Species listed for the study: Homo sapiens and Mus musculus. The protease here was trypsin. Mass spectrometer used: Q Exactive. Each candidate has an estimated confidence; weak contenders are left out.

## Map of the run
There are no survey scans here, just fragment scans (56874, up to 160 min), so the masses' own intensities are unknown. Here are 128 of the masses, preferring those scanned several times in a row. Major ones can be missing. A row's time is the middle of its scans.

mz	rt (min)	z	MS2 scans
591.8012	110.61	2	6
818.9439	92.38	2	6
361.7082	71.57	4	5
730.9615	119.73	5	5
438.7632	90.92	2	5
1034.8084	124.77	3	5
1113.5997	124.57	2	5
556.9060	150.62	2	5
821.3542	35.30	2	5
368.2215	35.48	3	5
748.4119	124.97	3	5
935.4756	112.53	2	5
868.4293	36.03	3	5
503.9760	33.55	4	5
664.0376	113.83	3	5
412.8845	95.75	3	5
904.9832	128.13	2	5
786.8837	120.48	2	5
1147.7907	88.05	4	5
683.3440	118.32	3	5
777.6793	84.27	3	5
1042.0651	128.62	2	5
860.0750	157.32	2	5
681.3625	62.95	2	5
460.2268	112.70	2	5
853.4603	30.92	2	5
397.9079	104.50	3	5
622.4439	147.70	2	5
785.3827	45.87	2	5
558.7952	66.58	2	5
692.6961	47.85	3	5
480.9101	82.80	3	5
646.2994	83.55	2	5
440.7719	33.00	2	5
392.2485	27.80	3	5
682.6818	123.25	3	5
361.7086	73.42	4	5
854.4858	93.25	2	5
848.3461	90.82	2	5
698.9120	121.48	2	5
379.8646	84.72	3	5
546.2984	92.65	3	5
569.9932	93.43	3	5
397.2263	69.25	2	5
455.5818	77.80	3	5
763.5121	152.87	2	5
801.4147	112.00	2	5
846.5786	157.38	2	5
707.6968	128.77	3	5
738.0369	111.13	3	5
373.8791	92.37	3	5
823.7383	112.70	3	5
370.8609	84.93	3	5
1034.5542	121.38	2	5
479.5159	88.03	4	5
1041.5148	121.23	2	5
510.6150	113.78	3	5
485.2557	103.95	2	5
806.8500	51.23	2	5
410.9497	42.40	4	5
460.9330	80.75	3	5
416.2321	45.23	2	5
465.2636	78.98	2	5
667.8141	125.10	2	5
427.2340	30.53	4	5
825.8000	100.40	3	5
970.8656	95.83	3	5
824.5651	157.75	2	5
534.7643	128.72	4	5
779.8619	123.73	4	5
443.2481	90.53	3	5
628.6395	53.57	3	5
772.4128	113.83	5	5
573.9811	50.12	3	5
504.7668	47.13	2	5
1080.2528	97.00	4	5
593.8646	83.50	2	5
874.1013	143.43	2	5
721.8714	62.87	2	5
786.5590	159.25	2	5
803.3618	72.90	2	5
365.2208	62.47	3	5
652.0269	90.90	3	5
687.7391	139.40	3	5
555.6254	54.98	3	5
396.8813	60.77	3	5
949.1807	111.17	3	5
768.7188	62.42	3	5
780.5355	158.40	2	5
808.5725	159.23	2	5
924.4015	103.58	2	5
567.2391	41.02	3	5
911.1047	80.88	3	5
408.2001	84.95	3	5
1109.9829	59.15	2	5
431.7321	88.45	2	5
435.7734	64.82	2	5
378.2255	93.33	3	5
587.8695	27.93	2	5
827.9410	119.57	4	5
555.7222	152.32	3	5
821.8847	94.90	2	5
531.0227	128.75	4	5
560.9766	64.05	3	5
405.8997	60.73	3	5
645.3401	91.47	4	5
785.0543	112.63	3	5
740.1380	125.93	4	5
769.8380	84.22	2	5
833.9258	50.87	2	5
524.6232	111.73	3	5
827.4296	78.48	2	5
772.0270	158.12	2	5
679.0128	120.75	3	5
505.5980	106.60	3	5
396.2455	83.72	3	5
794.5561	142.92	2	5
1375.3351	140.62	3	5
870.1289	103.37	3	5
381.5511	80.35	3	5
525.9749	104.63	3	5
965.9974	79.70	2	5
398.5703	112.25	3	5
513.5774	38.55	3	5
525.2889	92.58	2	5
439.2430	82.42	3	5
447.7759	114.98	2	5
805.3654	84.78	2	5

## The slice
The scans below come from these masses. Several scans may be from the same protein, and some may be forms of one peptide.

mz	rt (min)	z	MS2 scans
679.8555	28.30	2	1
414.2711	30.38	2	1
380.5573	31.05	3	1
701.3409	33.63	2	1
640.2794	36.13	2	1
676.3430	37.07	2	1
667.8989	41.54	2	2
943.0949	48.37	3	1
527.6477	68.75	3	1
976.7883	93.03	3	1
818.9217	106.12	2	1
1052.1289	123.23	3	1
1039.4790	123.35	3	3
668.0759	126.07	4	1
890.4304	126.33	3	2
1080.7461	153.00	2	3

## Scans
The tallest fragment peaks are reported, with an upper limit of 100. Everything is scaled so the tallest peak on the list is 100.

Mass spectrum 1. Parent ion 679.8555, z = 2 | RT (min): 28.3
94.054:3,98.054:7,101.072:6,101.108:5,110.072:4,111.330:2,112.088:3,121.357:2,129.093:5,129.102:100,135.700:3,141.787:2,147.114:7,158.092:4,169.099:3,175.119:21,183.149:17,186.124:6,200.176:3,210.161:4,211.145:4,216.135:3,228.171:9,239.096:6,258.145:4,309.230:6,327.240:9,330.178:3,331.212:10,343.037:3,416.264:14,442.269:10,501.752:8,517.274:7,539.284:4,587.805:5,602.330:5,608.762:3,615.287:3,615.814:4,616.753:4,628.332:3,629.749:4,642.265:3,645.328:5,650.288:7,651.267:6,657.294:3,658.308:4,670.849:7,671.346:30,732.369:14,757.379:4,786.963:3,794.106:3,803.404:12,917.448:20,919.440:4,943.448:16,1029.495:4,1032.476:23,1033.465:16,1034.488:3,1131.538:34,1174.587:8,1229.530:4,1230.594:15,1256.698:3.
Best candidate: KVVDNASQGEGVR
How sure: very strong
Not ruled out: -
Protein: Serine/threonine-protein kinase SMG1 (SMG1, Q96Q15)
Marked peaks:
* 175.119 = y1
* 331.212 = y3
* 517.274 = y5
* 645.328 = y6
* 732.369 = y7
* 803.404 = y8
* 917.448 = y9
* 1032.476 = y10
* 1131.538 = y11
* 1230.594 = y12
* 615.814 = y12++
* 228.171 = b2
* 327.240 = b3
* 442.269 = b4
* 158.092 = y1-NH3
* 210.161 = b2-H2O
* 211.145 = b2-NH3
* 309.230 = b3-H2O
* 539.284 = b5-NH3
* 101.108 = a1
* 200.176 = a2
* 670.849 = parent-H2O++
* 671.346 = parent-NH3++
* 101.072 = immonium Q
* 112.088 = immonium R-NH3

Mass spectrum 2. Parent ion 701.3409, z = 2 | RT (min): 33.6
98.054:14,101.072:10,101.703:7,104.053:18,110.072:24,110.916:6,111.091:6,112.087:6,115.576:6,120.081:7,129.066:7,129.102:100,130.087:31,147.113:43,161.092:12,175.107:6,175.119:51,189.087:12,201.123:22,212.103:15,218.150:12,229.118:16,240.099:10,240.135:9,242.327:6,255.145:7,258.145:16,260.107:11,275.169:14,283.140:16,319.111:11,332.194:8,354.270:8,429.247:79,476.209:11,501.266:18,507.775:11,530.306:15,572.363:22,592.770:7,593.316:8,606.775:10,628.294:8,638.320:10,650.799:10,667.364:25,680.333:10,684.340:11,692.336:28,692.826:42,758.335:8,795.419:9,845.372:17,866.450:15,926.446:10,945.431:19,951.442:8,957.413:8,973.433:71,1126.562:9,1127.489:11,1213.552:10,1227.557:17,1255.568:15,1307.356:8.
Best candidate: GMMRPNASQPGGAK
How sure: very strong
Not ruled out: -
Protein: IQ motif and SEC7 domain-containing protein 2 (IQSEC2, Q5JU85)
Marked peaks:
* 147.113 = y1
* 218.150 = y2
* 275.169 = y3
* 332.194 = y4
* 429.247 = y5
* 476.209 = b4
* 758.335 = b7
* 845.372 = b8
* 973.433 = b9
* 1127.489 = b11
* 592.770 = b12++
* 1255.568 = b13
* 628.294 = b13++
* 129.102 = y1-H2O
* 130.087 = y1-NH3
* 201.123 = y2-NH3
* 258.145 = y3-NH3
* 692.336 = parent-H2O++
* 692.826 = parent-NH3++
* 129.066 = int. GA
* 212.103 = int. PN
* 283.140 = int. PNA
* 101.072 = immonium Q
* 104.053 = immonium M
* 112.087 = immonium R-NH3

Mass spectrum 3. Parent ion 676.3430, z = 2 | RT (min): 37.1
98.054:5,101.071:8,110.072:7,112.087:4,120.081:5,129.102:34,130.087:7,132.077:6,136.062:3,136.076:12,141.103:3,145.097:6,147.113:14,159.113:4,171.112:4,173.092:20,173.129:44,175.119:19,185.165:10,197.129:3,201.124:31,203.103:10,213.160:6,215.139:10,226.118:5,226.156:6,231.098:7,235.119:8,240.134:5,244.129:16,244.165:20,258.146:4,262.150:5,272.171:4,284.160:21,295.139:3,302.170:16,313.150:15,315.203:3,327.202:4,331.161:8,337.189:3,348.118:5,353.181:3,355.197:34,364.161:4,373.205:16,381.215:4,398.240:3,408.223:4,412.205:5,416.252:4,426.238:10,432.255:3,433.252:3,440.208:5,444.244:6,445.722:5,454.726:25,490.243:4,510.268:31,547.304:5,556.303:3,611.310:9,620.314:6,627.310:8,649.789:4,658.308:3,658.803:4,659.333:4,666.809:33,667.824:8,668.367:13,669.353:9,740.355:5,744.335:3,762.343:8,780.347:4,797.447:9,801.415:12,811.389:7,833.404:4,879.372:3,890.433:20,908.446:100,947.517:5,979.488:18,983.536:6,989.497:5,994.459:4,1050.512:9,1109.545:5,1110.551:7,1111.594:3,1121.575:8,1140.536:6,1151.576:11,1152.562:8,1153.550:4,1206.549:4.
Best candidate: SITAAPAETPHEK
How sure: strong
Not ruled out: -
Protein: Serine/threonine-protein kinase SMG1 (SMG1, Q96Q15)
Marked peaks:
* 147.113 = y1
* 510.268 = y4
* 611.310 = y5
* 740.355 = y6
* 811.389 = y7
* 908.446 = y8
* 454.726 = y8++
* 979.488 = y9
* 490.243 = y9++
* 1050.512 = y10
* 1151.576 = y11
* 201.124 = b2
* 302.170 = b3
* 373.205 = b4
* 444.244 = b5
* 129.102 = y1-H2O
* 130.087 = y1-NH3
* 258.146 = y2-H2O
* 890.433 = y8-H2O
* 445.722 = y8-H2O++
* 284.160 = b3-H2O
* 355.197 = b4-H2O
* 426.238 = b5-H2O
* 173.129 = a2
* 416.252 = a5
* 667.824 = parent-NH3++
* 145.097 = int. TA-CO
* 173.092 = int. TA
* 197.129 = int. IT-H2O
* 203.103 = int. ET-CO
* 215.139 = int. IT
* 226.118 = int. TAA-H2O
* 231.098 = int. ET
* 235.119 = int. PH
* 240.134 = int. AAP
* 244.129 = int. TAA
* 364.161 = int. PHE
* 110.072 = immonium H

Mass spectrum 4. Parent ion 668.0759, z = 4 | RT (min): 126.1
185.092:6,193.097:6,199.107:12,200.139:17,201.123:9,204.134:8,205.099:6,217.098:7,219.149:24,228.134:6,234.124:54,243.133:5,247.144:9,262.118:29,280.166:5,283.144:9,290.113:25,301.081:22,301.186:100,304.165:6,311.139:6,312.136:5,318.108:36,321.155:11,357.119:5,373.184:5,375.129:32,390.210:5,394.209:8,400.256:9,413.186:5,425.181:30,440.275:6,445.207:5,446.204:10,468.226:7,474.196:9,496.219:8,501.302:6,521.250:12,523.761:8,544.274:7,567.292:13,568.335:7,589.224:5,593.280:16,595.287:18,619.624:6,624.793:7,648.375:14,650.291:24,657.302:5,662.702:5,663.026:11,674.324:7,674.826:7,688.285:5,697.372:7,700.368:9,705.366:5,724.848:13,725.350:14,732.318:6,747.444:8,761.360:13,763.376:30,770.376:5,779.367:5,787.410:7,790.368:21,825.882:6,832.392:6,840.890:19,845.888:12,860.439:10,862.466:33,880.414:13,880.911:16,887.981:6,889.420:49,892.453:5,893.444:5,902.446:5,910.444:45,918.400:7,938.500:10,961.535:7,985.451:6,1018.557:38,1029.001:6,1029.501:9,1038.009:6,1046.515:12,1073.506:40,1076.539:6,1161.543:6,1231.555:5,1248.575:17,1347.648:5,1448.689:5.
Best candidate: VFGAGYPSLPTMTVSDWYEQHRK
How sure: very strong
Not ruled out: -
Protein: Immunoglobulin-binding protein 1 (IGBP1, P78318)
Marked peaks:
* 440.275 = y3
* 568.335 = y4
* 697.372 = y5
* 860.439 = y6
* 1046.515 = y7
* 523.761 = y7++
* 1161.543 = y8
* 1248.575 = y9
* 624.793 = y9++
* 1347.648 = y10
* 674.324 = y10++
* 1448.689 = y11
* 724.848 = y11++
* 790.368 = y12++
* 840.890 = y13++
* 889.420 = y14++
* 593.280 = y14+++
* 1038.009 = y17++
* 247.144 = b2
* 304.165 = b3
* 595.287 = b6
* 779.367 = b8
* 892.453 = b9
* 1231.555 = y9-NH3
* 880.414 = y14-H2O++
* 880.911 = y14-NH3++
* 1029.001 = y17-H2O++
* 761.360 = b8-H2O
* 219.149 = a2
* 567.292 = a6
* 674.826 = y10++ iso1
* 725.350 = y11++ iso1
* 1029.501 = y17-H2O++ iso1
Probably co-isolated: NFYFLEMNTR (2+, m/z 667.81): b2 262.118, y3 390.210, b3 425.181, y4 521.250, y5 650.291, y6 763.376, y7 910.444, y8 1073.506

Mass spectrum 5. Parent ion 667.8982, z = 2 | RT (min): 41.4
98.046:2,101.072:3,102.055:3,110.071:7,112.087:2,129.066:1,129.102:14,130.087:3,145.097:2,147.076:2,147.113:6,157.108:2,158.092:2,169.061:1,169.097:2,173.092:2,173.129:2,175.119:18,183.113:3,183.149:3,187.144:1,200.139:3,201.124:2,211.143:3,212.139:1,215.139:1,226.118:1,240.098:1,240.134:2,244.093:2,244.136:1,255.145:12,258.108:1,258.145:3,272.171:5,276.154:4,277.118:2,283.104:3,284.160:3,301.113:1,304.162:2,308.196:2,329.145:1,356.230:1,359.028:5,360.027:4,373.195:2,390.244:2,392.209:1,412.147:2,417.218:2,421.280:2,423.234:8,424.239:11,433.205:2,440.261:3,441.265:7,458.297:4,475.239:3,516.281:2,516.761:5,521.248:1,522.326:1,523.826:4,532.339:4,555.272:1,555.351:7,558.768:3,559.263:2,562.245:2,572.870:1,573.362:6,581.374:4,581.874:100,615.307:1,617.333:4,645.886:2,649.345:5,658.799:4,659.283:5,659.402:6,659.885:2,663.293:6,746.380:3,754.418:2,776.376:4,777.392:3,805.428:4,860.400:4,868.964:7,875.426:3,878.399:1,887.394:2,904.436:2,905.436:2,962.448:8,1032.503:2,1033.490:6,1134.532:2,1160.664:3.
Best candidate: unknown
Part of the spectrum fits: EGNEQLTEEER (2+, m/z 667.30): y1 175.119, b3 301.113, y2 304.162, y3 433.205, y4 562.245, y5 663.293, y6 776.376, y7 904.436

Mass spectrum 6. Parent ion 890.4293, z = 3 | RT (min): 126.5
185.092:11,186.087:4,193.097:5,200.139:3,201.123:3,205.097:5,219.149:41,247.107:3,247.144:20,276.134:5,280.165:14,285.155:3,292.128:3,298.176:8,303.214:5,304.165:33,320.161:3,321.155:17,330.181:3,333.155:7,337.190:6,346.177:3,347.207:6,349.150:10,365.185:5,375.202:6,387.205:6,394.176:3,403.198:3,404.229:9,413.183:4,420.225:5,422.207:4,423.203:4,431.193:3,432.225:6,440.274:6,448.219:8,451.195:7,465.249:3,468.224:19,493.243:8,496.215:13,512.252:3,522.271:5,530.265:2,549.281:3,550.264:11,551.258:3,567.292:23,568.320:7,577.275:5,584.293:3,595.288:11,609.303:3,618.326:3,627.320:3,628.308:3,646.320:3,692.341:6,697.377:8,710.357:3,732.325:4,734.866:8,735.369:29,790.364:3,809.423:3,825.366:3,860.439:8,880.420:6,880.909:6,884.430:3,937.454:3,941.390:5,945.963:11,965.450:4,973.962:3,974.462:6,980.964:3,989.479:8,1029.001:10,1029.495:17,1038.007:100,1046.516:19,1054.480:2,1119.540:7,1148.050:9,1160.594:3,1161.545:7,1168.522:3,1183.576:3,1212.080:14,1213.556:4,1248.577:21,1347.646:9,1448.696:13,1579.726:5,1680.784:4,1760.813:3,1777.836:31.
The same neutral mass as scan 4, at another charge and at about the same time. Shared peaks include that scan's y6, y7, y8, y9, y10, y11, y12++ and y17++.
Best candidate: VFGAGYPSLPTMTVSDWYEQHRK
How sure: very strong
Not ruled out: -
Protein: Immunoglobulin-binding protein 1 (IGBP1, P78318)
Marked peaks:
* 303.214 = y2
* 440.274 = y3
* 697.377 = y5
* 860.439 = y6
* 1046.516 = y7
* 1161.545 = y8
* 1248.577 = y9
* 1347.646 = y10
* 1448.696 = y11
* 1579.726 = y12
* 790.364 = y12++
* 1680.784 = y13
* 1777.836 = y14
* 945.963 = y15++
* 989.479 = y16++
* 1038.007 = y17++
* 1119.540 = y18++
* 1148.050 = y19++
* 1183.576 = y20++
* 1212.080 = y21++
* 247.144 = b2
* 304.165 = b3
* 375.202 = b4
* 432.225 = b5
* 595.288 = b6
* 692.341 = b7
* 422.207 = y6-NH3++
* 1029.495 = y7-NH3
* 1760.813 = y14-NH3
* 880.420 = y14-H2O++
* 880.909 = y14-NH3++
* 937.454 = y15-NH3++
* 980.964 = y16-NH3++
* 1029.001 = y17-H2O++
* 577.275 = b6-H2O
* 219.149 = a2
* 347.207 = a4
* 404.229 = a5
* 567.292 = a6
* 884.430 = parent-H2O+++
* 185.092 = int. PS
* 186.087 = int. GAG
* 201.123 = int. SL
* 205.097 = int. FG
* 276.134 = int. FGA
* 280.165 = int. PSL-H2O
* 292.128 = int. AGY
* 298.176 = int. PSL
* 333.155 = int. FGAG
* 349.150 = int. GAGY
* 530.265 = int. PTMTV
* 627.320 = int. PSLPTM

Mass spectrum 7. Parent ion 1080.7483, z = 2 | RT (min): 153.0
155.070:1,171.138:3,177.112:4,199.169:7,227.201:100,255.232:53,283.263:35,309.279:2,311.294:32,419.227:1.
Best candidate: no confident match

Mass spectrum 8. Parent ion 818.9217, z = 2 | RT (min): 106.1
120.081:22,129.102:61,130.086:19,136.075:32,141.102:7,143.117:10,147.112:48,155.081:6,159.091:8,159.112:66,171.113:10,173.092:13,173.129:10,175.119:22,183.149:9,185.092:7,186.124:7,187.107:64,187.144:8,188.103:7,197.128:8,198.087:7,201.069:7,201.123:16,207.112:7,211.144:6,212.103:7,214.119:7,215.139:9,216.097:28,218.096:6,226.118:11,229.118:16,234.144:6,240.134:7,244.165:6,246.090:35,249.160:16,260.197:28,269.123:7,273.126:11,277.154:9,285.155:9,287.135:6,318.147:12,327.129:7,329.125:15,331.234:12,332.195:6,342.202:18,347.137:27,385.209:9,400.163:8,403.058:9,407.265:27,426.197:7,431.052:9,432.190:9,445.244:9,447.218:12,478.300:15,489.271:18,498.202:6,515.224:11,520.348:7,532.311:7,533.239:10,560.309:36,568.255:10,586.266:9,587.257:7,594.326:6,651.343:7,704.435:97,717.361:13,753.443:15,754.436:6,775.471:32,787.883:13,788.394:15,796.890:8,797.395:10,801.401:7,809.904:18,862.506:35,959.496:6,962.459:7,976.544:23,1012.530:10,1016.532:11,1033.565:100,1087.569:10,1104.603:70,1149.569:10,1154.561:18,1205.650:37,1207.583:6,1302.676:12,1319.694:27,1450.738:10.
Best candidate: SVMNTAGNSAPSLFLK
How sure: very strong
Not ruled out: -
Protein: CCR4-NOT transcription complex subunit 10 (CNOT10, Q9H9A5)
Marked peaks:
* 147.112 = y1
* 260.197 = y2
* 407.265 = y3
* 520.348 = y4
* 704.435 = y6
* 775.471 = y7
* 862.506 = y8
* 976.544 = y9
* 1033.565 = y10
* 1104.603 = y11
* 1205.650 = y12
* 1319.694 = y13
* 1450.738 = y14
* 187.107 = b2
* 318.147 = b3
* 432.190 = b4
* 533.239 = b5
* 129.102 = y1-H2O
* 130.086 = y1-NH3
* 1016.532 = y10-NH3
* 1087.569 = y11-NH3
* 594.326 = y12-H2O++
* 1302.676 = y13-NH3
* 651.343 = y13-H2O++
* 717.361 = y14-NH3++
* 515.224 = b5-H2O
* 586.266 = b6-H2O
* 159.112 = a2
* 155.081 = int. TA-H2O
* 173.092 = int. TA
* 173.129 = int. SL-CO
* 185.092 = int. PS
* 188.103 = int. NT-CO
* 198.087 = int. NT-H2O
* 201.123 = int. SL
* 216.097 = int. NT
* 218.096 = int. MN-CO
* 246.090 = int. MN
* 269.123 = int. NTA-H2O
* 287.135 = int. NTA
* 329.125 = int. MNT-H2O
* 347.137 = int. MNT
* 445.244 = int. PSLF
* 120.081 = immonium F

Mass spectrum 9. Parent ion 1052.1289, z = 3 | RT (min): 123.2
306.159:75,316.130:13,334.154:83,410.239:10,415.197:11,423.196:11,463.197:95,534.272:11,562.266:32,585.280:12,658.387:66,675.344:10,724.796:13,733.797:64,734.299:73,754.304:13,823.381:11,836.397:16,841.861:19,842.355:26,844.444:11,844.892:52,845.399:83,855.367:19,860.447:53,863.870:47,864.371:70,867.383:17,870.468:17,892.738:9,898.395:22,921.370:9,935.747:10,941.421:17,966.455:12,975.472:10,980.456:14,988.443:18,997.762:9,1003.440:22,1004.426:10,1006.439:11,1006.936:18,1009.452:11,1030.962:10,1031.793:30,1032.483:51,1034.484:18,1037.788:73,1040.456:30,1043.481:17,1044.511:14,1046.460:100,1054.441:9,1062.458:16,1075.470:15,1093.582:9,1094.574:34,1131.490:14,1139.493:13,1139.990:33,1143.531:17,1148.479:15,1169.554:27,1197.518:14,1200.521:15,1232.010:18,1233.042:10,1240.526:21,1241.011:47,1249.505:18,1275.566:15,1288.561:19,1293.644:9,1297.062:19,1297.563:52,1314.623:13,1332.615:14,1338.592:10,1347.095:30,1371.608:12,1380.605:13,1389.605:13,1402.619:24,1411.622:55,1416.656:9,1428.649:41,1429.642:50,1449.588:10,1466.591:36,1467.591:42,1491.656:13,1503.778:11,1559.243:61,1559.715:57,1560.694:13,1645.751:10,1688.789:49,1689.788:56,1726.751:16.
Best candidate: FWEVISDEHGIDPTGTYHGDSDLQLER plus a calcium ion in place of two protons (+37.947 Da), site not determined
How sure: strong
Not ruled out: -
Protein: Tubulin beta-4B chain (TUBB4B, P68371) (or a close relative)
Marked peaks:
* 658.387 = y5
* 860.447 = y7
* 975.472 = y8
* 1032.483 = y9
* 1169.554 = y10
* 585.280 = y10++
* 1332.615 = y11
* 1688.789 = y15
* 844.892 = y15++
* 921.370 = y16++
* 1139.493 = y20++
* 1240.526 = y22++
* 1297.062 = y23++
* 334.154 = b2
* 463.197 = b3
* 562.266 = b4
* 675.344 = b5
* 1006.439 = b8
* 1200.521 = b10
* 1466.591 = b12
* 733.797 = b12++
* 1314.623 = y11-H2O
* 1416.656 = y12-NH3
* 1232.010 = y22-NH3++
* 1288.561 = y23-NH3++
* 1402.619 = y25-NH3++
* 988.443 = b8-H2O
* 724.796 = b12-H2O++
* 306.159 = a2
* 534.272 = a4
* 1046.460 = parent-NH3+++
* 415.197 = int. WEV
* 734.299 = b12++ iso1
* 845.399 = y15++ iso1
* 1139.990 = y20++ iso1
* 1297.563 = y23++ iso1
* 1467.591 = b12 iso1
* 1689.788 = y15 iso1

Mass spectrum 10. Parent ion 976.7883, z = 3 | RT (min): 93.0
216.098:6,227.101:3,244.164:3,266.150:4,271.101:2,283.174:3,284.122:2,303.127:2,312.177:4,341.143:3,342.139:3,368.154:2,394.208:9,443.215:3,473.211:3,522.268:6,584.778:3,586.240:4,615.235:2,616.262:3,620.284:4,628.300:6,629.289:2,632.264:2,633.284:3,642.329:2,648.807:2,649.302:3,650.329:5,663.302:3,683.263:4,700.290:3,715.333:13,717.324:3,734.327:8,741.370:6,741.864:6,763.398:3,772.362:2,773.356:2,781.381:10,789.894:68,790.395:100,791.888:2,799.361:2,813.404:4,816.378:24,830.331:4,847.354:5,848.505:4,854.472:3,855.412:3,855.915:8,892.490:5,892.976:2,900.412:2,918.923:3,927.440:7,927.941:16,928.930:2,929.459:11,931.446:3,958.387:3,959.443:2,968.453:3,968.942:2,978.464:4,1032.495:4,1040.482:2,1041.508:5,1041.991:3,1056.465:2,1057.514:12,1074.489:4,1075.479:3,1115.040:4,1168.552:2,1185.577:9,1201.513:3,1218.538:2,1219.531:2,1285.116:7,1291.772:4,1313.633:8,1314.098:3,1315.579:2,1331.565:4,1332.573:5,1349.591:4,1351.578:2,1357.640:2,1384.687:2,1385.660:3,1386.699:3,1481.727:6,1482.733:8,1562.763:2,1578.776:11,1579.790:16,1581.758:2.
Best candidate: SGASGPENFQVGSMPPAQQQITSGQMHR as its M+1 isotope
How sure: weak
Not ruled out: SGASGPENFQVGSMPPAQ(+0.98)QQITSGQMHR (very weak); SGASGPENFQ(+0.98)VGSMPPAQQQITSGQMHR (very weak)
Protein: Talin-1 (TLN1, Q9Y490), if the peptide is right
Marked peaks, taking the likeliest candidate:
* 312.177 = y2
* 443.215 = y3
* 628.300 = y5
* 715.333 = y6
* 816.378 = y7
* 929.459 = y8
* 1057.514 = y9
* 1185.577 = y10
* 1313.633 = y11
* 1384.687 = y12
* 1481.727 = y13
* 741.370 = y13++
* 1578.776 = y14
* 789.894 = y14++
* 855.412 = y15++
* 927.440 = y17++
* 216.098 = b3
* 303.127 = b4
* 586.240 = b7
* 700.290 = b8
* 847.354 = b9
* 1074.489 = b11
* 1218.538 = b13
* 1349.591 = b14
* 799.361 = y7-NH3
* 1040.482 = y9-NH3
* 1168.552 = y10-NH3
* 584.778 = y10-NH3++
* 648.807 = y11-NH3++
* 781.381 = y14-NH3++
* 918.923 = y17-NH3++
* 968.453 = y18-NH3++
* 1032.495 = y19-NH3++
* 342.139 = b5-H2O
* 683.263 = b8-NH3
* 830.331 = b9-NH3
* 958.387 = b10-NH3
* 1056.465 = b11-H2O
* 1201.513 = b13-NH3
* 1331.565 = b14-H2O
* 227.101 = int. PE
* 266.150 = int. PPA
* 284.122 = int. GPE
* 341.143 = int. PEN
* 394.208 = int. PPAQ
* 522.268 = int. PPAQQ
* 650.329 = int. PPAQQQ
* 649.302 = y11-NH3++ iso1
* 790.395 = y14++ iso1
* 855.915 = y15++ iso1
* 927.941 = y17++ iso1
* 1219.531 = b13 iso1
* 1332.573 = b14-H2O iso1
* 1482.733 = y13 iso1
* 1579.790 = y14 iso1

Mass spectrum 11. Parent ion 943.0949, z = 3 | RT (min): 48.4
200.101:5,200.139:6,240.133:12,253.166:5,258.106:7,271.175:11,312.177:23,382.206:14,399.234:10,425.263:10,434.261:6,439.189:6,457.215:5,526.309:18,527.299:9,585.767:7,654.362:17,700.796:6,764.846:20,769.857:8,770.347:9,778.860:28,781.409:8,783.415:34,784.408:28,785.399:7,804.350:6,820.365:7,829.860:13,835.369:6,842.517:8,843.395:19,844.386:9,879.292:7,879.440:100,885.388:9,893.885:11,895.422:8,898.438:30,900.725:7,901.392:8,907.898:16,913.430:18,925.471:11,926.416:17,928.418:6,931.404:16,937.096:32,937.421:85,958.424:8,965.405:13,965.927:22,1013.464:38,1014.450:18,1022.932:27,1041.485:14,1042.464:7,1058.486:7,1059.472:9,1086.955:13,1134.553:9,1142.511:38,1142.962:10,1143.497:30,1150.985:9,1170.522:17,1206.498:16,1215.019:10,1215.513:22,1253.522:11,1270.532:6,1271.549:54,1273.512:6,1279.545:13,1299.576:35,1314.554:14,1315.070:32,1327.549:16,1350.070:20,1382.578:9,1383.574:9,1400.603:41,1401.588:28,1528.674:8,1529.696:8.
Best candidate: KAAQQQEEQEEKEEEDDEQTLHR
How sure: very strong
Not ruled out: -
Protein: Immunoglobulin-binding protein 1 (IGBP1, P78318)
Marked peaks:
* 312.177 = y2
* 425.263 = y3
* 526.309 = y4
* 654.362 = y5
* 783.415 = y6
* 898.438 = y7
* 1013.464 = y8
* 1142.511 = y9
* 1271.549 = y10
* 1400.603 = y11
* 700.796 = y11++
* 1528.674 = y12
* 764.846 = y12++
* 893.885 = y14++
* 1086.955 = y17++
* 1150.985 = y18++
* 1215.019 = y19++
* 1314.554 = y21++
* 1350.070 = y22++
* 200.139 = b2
* 271.175 = b3
* 399.234 = b4
* 527.299 = b5
* 784.408 = b7
* 913.430 = b8
* 457.215 = b8++
* 1041.485 = b9
* 1170.522 = b10
* 585.767 = b10++
* 1299.576 = b11
* 778.860 = b13++
* 843.395 = b14++
* 907.898 = b15++
* 965.405 = b16++
* 1022.932 = b17++
* 1253.522 = y10-H2O
* 1382.578 = y11-H2O
* 1383.574 = y11-NH3
* 820.365 = y13-H2O++
* 885.388 = y14-NH3++
* 1206.498 = y19-NH3++
* 1270.532 = y20-NH3++
* 253.166 = b3-H2O
* 382.206 = b4-NH3
* 895.422 = b8-H2O
* 769.857 = b13-H2O++
* 770.347 = b13-NH3++
* 1142.962 = b19-NH3++
* 937.096 = parent-H2O+++
* 937.421 = parent-NH3+++
* 200.101 = int. AQ
* 258.106 = int. QE
* 1215.513 = y19++ iso1

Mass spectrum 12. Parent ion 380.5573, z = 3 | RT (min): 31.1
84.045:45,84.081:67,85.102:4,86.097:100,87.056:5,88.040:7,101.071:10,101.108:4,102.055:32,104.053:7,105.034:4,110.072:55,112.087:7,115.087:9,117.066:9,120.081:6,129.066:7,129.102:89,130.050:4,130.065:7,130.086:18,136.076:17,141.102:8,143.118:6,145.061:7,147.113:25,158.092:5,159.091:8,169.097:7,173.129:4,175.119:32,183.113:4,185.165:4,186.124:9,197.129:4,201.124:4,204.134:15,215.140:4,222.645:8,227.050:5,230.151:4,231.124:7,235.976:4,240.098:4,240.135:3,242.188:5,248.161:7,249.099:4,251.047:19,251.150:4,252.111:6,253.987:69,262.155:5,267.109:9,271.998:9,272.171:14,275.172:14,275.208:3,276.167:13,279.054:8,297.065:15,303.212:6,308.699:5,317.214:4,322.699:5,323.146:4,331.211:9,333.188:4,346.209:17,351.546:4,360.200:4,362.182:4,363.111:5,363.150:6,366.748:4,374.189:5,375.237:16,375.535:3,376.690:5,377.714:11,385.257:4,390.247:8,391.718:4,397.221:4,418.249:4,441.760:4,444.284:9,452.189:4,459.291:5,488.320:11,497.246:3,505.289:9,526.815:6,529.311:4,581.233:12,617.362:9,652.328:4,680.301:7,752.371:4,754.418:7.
Best candidate: SGLKHELVTR
How sure: very strong
Not ruled out: -
Protein: E3 SUMO-protein ligase PIAS4 (PIAS4, Q8N2W9)
Marked peaks:
* 175.119 = y1
* 276.167 = y2
* 375.237 = y3
* 488.320 = y4
* 617.362 = y5
* 754.418 = y6
* 377.714 = y6++
* 441.760 = y7++
* 526.815 = y9++
* 351.546 = y9+++
* 145.061 = b2
* 262.155 = b5++
* 158.092 = y1-NH3
* 240.135 = b3-H2O
* 505.289 = b5-H2O
* 117.066 = a2
* 230.151 = a3
* 84.045 = immonium E-H2O
* 84.081 = immonium K-NH3
* 86.097 = immonium L/I
* 101.108 = immonium K
* 102.055 = immonium E
* 110.072 = immonium H
* 112.087 = immonium R-NH3
Probably co-isolated: ANHEEVLAAGK (3+, m/z 380.20): y1 147.113, y2 204.134, y3 275.172, b3 323.146, y4 346.209, b4 452.189, y5 459.291, b5 581.233, b6 680.301

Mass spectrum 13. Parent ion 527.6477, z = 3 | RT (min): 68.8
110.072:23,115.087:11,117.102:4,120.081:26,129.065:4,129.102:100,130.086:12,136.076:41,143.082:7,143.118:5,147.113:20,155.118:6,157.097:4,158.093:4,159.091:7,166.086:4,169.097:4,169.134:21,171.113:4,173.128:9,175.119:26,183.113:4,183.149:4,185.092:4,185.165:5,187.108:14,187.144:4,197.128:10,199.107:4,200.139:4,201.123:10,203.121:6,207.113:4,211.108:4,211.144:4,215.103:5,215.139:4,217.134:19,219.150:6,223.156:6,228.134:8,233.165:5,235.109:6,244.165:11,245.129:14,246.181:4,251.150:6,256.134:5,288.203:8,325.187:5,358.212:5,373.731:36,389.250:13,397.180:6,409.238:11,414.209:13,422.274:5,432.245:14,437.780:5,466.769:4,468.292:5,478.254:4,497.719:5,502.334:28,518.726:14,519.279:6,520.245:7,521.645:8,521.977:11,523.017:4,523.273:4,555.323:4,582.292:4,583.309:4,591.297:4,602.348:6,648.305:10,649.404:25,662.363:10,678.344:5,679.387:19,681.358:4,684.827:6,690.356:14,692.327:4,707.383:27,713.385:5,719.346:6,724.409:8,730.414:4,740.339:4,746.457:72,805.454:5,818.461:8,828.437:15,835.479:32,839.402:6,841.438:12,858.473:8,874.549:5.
Best candidate: QERPPVKPFILTR
How sure: very strong
Not ruled out: -
Protein: Immunoglobulin-binding protein 1 (IGBP1, P78318)
Marked peaks:
* 175.119 = y1
* 389.250 = y3
* 502.334 = y4
* 649.404 = y5
* 746.457 = y6
* 373.731 = y6++
* 874.549 = y7
* 437.780 = y7++
* 414.209 = b3
* 256.134 = b4++
* 707.383 = b6
* 835.479 = b7
* 466.769 = b8++
* 158.093 = y1-NH3
* 397.180 = b3-NH3
* 690.356 = b6-NH3
* 409.238 = b7-H2O++
* 679.387 = a6
* 521.645 = parent-H2O+++
* 358.212 = int. PFI
* 422.274 = int. PPVK
* 120.081 = immonium F
* 521.977 = parent-H2O+++ iso1

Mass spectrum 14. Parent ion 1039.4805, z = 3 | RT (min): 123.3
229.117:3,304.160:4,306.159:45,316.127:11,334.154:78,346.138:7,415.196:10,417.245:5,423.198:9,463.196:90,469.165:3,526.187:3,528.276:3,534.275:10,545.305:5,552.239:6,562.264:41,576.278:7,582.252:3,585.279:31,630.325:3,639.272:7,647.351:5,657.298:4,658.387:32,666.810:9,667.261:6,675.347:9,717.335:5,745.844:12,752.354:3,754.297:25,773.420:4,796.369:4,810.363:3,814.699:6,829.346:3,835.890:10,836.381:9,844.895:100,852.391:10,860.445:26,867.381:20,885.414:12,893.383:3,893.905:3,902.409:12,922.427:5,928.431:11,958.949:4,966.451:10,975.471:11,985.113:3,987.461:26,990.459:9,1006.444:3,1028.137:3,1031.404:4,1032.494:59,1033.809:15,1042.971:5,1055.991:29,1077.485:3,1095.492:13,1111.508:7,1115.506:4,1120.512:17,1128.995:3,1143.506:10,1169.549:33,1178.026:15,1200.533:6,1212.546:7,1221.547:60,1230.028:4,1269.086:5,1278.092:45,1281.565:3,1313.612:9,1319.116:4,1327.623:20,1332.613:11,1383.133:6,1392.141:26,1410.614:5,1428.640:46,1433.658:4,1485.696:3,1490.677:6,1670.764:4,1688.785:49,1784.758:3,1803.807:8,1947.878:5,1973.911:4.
Against scan 9, the neutral mass is about 37.95 Da lighter. The peaks in common include scan 9's y7, y8, y9, y10, y10++, y11, y15 and y15++. Moved by the same mass, divided by the ion's charge: scan 9's b12 to 1428.640, y16++ to 902.409, y20++ to 1120.512, y22++ to 1221.547, y23++ to 1278.092.
Best candidate: FWEVISDEHGIDPTGTYHGDSDLQLER
How sure: very strong
Not ruled out: -
Protein: Tubulin beta-4B chain (TUBB4B, P68371) (or a close relative)
Marked peaks:
* 304.160 = y2
* 417.245 = y3
* 545.305 = y4
* 658.387 = y5
* 773.420 = y6
* 860.445 = y7
* 975.471 = y8
* 1032.494 = y9
* 1169.549 = y10
* 585.279 = y10++
* 1332.613 = y11
* 666.810 = y11++
* 1433.658 = y12
* 717.335 = y12++
* 1490.677 = y13
* 745.844 = y13++
* 796.369 = y14++
* 1688.785 = y15
* 844.895 = y15++
* 1803.807 = y16
* 902.409 = y16++
* 958.949 = y17++
* 1973.911 = y18
* 987.461 = y18++
* 1055.991 = y19++
* 1120.512 = y20++
* 1178.026 = y21++
* 1221.547 = y22++
* 1278.092 = y23++
* 1327.623 = y24++
* 885.414 = y24+++
* 1392.141 = y25++
* 928.431 = y25+++
* 990.459 = y26+++
* 334.154 = b2
* 463.196 = b3
* 562.264 = b4
* 675.347 = b5
* 1006.444 = b8
* 1143.506 = b9
* 1200.533 = b10
* 1313.612 = b11
* 1428.640 = b12
* 1947.878 = b17
* 1042.971 = b18++
* 1128.995 = b20++
* 1230.028 = b22++
* 528.276 = y4-NH3
* 576.278 = y10-H2O++
* 1670.764 = y15-H2O
* 835.890 = y15-H2O++
* 836.381 = y15-NH3++
* 1111.508 = y20-H2O++
* 1212.546 = y22-H2O++
* 1269.086 = y23-H2O++
* 1383.133 = y25-H2O++
* 306.159 = a2
* 647.351 = a5
* 1115.506 = a9
* 1033.809 = parent-NH3+++
* 229.117 = int. EV
* 316.127 = int. WE
* 415.196 = int. WEV
* 423.198 = int. HGID
* 469.165 = int. SDEH
* 657.298 = int. PTGTYH

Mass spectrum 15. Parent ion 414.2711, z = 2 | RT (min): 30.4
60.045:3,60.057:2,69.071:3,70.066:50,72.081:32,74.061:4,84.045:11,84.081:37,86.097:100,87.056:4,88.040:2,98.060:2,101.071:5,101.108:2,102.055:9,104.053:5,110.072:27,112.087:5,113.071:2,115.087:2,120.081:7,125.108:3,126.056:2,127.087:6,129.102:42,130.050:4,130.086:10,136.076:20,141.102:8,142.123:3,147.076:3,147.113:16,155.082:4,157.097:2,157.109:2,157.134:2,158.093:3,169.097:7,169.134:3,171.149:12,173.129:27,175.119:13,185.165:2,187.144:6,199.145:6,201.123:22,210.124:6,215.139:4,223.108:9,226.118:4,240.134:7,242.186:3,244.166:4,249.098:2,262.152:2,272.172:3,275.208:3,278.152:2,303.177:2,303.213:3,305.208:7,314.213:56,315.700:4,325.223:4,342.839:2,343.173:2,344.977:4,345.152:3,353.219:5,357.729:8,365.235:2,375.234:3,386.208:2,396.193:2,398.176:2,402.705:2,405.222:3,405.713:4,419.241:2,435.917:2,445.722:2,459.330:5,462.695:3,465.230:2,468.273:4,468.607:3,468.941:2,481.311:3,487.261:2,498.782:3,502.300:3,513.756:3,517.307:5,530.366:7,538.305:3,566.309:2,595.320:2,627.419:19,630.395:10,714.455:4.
Best candidate: ISPAALKK
How sure: moderate
Not ruled out: ISPAAIKK (very weak)
Protein: Pyrroline-5-carboxylate reductase 2 (PYCR2, Q96C36) (or a close relative)
Marked peaks, taking the likeliest candidate:
* 147.113 = y1
* 275.208 = y2
* 459.330 = y4
* 530.366 = y5
* 627.419 = y6
* 314.213 = y6++
* 714.455 = y7
* 357.729 = y7++
* 201.123 = b2
* 129.102 = y1-H2O
* 130.086 = y1-NH3
* 173.129 = a2
* 141.102 = int. PA-CO
* 169.097 = int. PA
* 240.134 = int. PAA
* 242.186 = int. LK
* 353.219 = int. PAAL
* 481.311 = int. PAALK
* 60.045 = immonium S
* 70.066 = immonium P
* 84.081 = immonium K-NH3
* 86.097 = immonium L/I
* 101.108 = immonium K

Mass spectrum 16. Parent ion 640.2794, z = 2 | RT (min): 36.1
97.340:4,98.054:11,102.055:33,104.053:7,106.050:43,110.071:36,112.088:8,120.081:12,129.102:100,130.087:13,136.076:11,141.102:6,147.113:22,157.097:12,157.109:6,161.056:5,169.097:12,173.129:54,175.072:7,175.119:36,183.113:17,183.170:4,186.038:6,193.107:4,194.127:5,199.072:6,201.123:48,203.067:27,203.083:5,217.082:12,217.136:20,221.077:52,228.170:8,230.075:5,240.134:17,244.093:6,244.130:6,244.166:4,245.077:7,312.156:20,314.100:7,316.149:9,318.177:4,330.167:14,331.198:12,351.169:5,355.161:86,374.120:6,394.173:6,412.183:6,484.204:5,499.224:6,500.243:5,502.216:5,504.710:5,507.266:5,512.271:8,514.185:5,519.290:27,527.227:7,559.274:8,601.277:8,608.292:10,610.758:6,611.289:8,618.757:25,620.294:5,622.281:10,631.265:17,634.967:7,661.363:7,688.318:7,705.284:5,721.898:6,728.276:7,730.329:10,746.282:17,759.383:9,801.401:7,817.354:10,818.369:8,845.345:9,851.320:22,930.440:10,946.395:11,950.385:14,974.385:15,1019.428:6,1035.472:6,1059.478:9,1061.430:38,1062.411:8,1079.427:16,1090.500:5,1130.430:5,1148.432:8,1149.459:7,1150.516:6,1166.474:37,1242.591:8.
Best candidate: ISEVKDEEEDS
How sure: very strong
Not ruled out: -
Protein: Endosome-associated-trafficking regulator 1 (ENTR1, Q96C92)
Marked peaks:
* 106.050 = y1
* 221.077 = y2
* 851.320 = y7
* 950.385 = y8
* 1079.427 = y9
* 1166.474 = y10
* 201.123 = b2
* 330.167 = b3
* 801.401 = b7
* 930.440 = b8
* 1059.478 = b9
* 203.067 = y2-H2O
* 1061.430 = y9-H2O
* 1062.411 = y9-NH3
* 1149.459 = y10-NH3
* 183.113 = b2-H2O
* 312.156 = b3-H2O
* 173.129 = a2
* 631.265 = parent-H2O++
* 316.149 = int. SEV
* 374.120 = int. DEE
* 502.216 = int. KDEE
* 102.055 = immonium E

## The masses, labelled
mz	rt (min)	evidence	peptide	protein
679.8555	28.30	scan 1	KVVDNASQGEGVR	SMG1
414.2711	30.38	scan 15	ISPAALKK (I or L uncertain)	PYCR2 (or a close relative)
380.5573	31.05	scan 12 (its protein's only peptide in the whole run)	SGLKHELVTR	PIAS4 (rests on one peptide)
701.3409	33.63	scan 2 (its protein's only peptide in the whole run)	GMMRPNASQPGGAK	IQSEC2 (rests on one peptide)
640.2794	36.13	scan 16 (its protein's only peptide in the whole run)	ISEVKDEEEDS	ENTR1 (rests on one peptide)
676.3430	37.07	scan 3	SITAAPAETPHEK	SMG1
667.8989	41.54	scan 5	unassigned	-
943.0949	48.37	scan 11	KAAQQQEEQEEKEEEDDEQTLHR	IGBP1
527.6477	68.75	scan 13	QERPPVKPFILTR	IGBP1
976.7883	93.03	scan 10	SGASGPENFQVGSMPPAQQQITSGQMHR as its M+1 isotope (only a guess)	TLN1, if the peptide is right
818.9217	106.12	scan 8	SVMNTAGNSAPSLFLK	CNOT10
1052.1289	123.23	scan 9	FWEVISDEHGIDPTGTYHGDSDLQLER, carrying a calcium ion in place of two protons (+37.947 Da) at an undetermined site	TUBB4B (or a close relative)
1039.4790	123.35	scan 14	FWEVISDEHGIDPTGTYHGDSDLQLER	TUBB4B (or a close relative)
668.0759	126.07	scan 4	VFGAGYPSLPTMTVSDWYEQHRK	IGBP1
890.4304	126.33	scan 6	VFGAGYPSLPTMTVSDWYEQHRK	IGBP1
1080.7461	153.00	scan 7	unassigned	-

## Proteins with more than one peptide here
- Scans 1 and 3: 2 peptides of Serine/threonine-protein kinase SMG1 (SMG1, Q96Q15). These scans cover residues 1632-1644 and 2026-2038 of its 3661 residues.
- Scans 4, 6, 11 and 13: 3 peptides of Immunoglobulin-binding protein 1 (IGBP1, P78318). These scans cover residues 235-247, 254-276 and 295-317 of its 339 residues.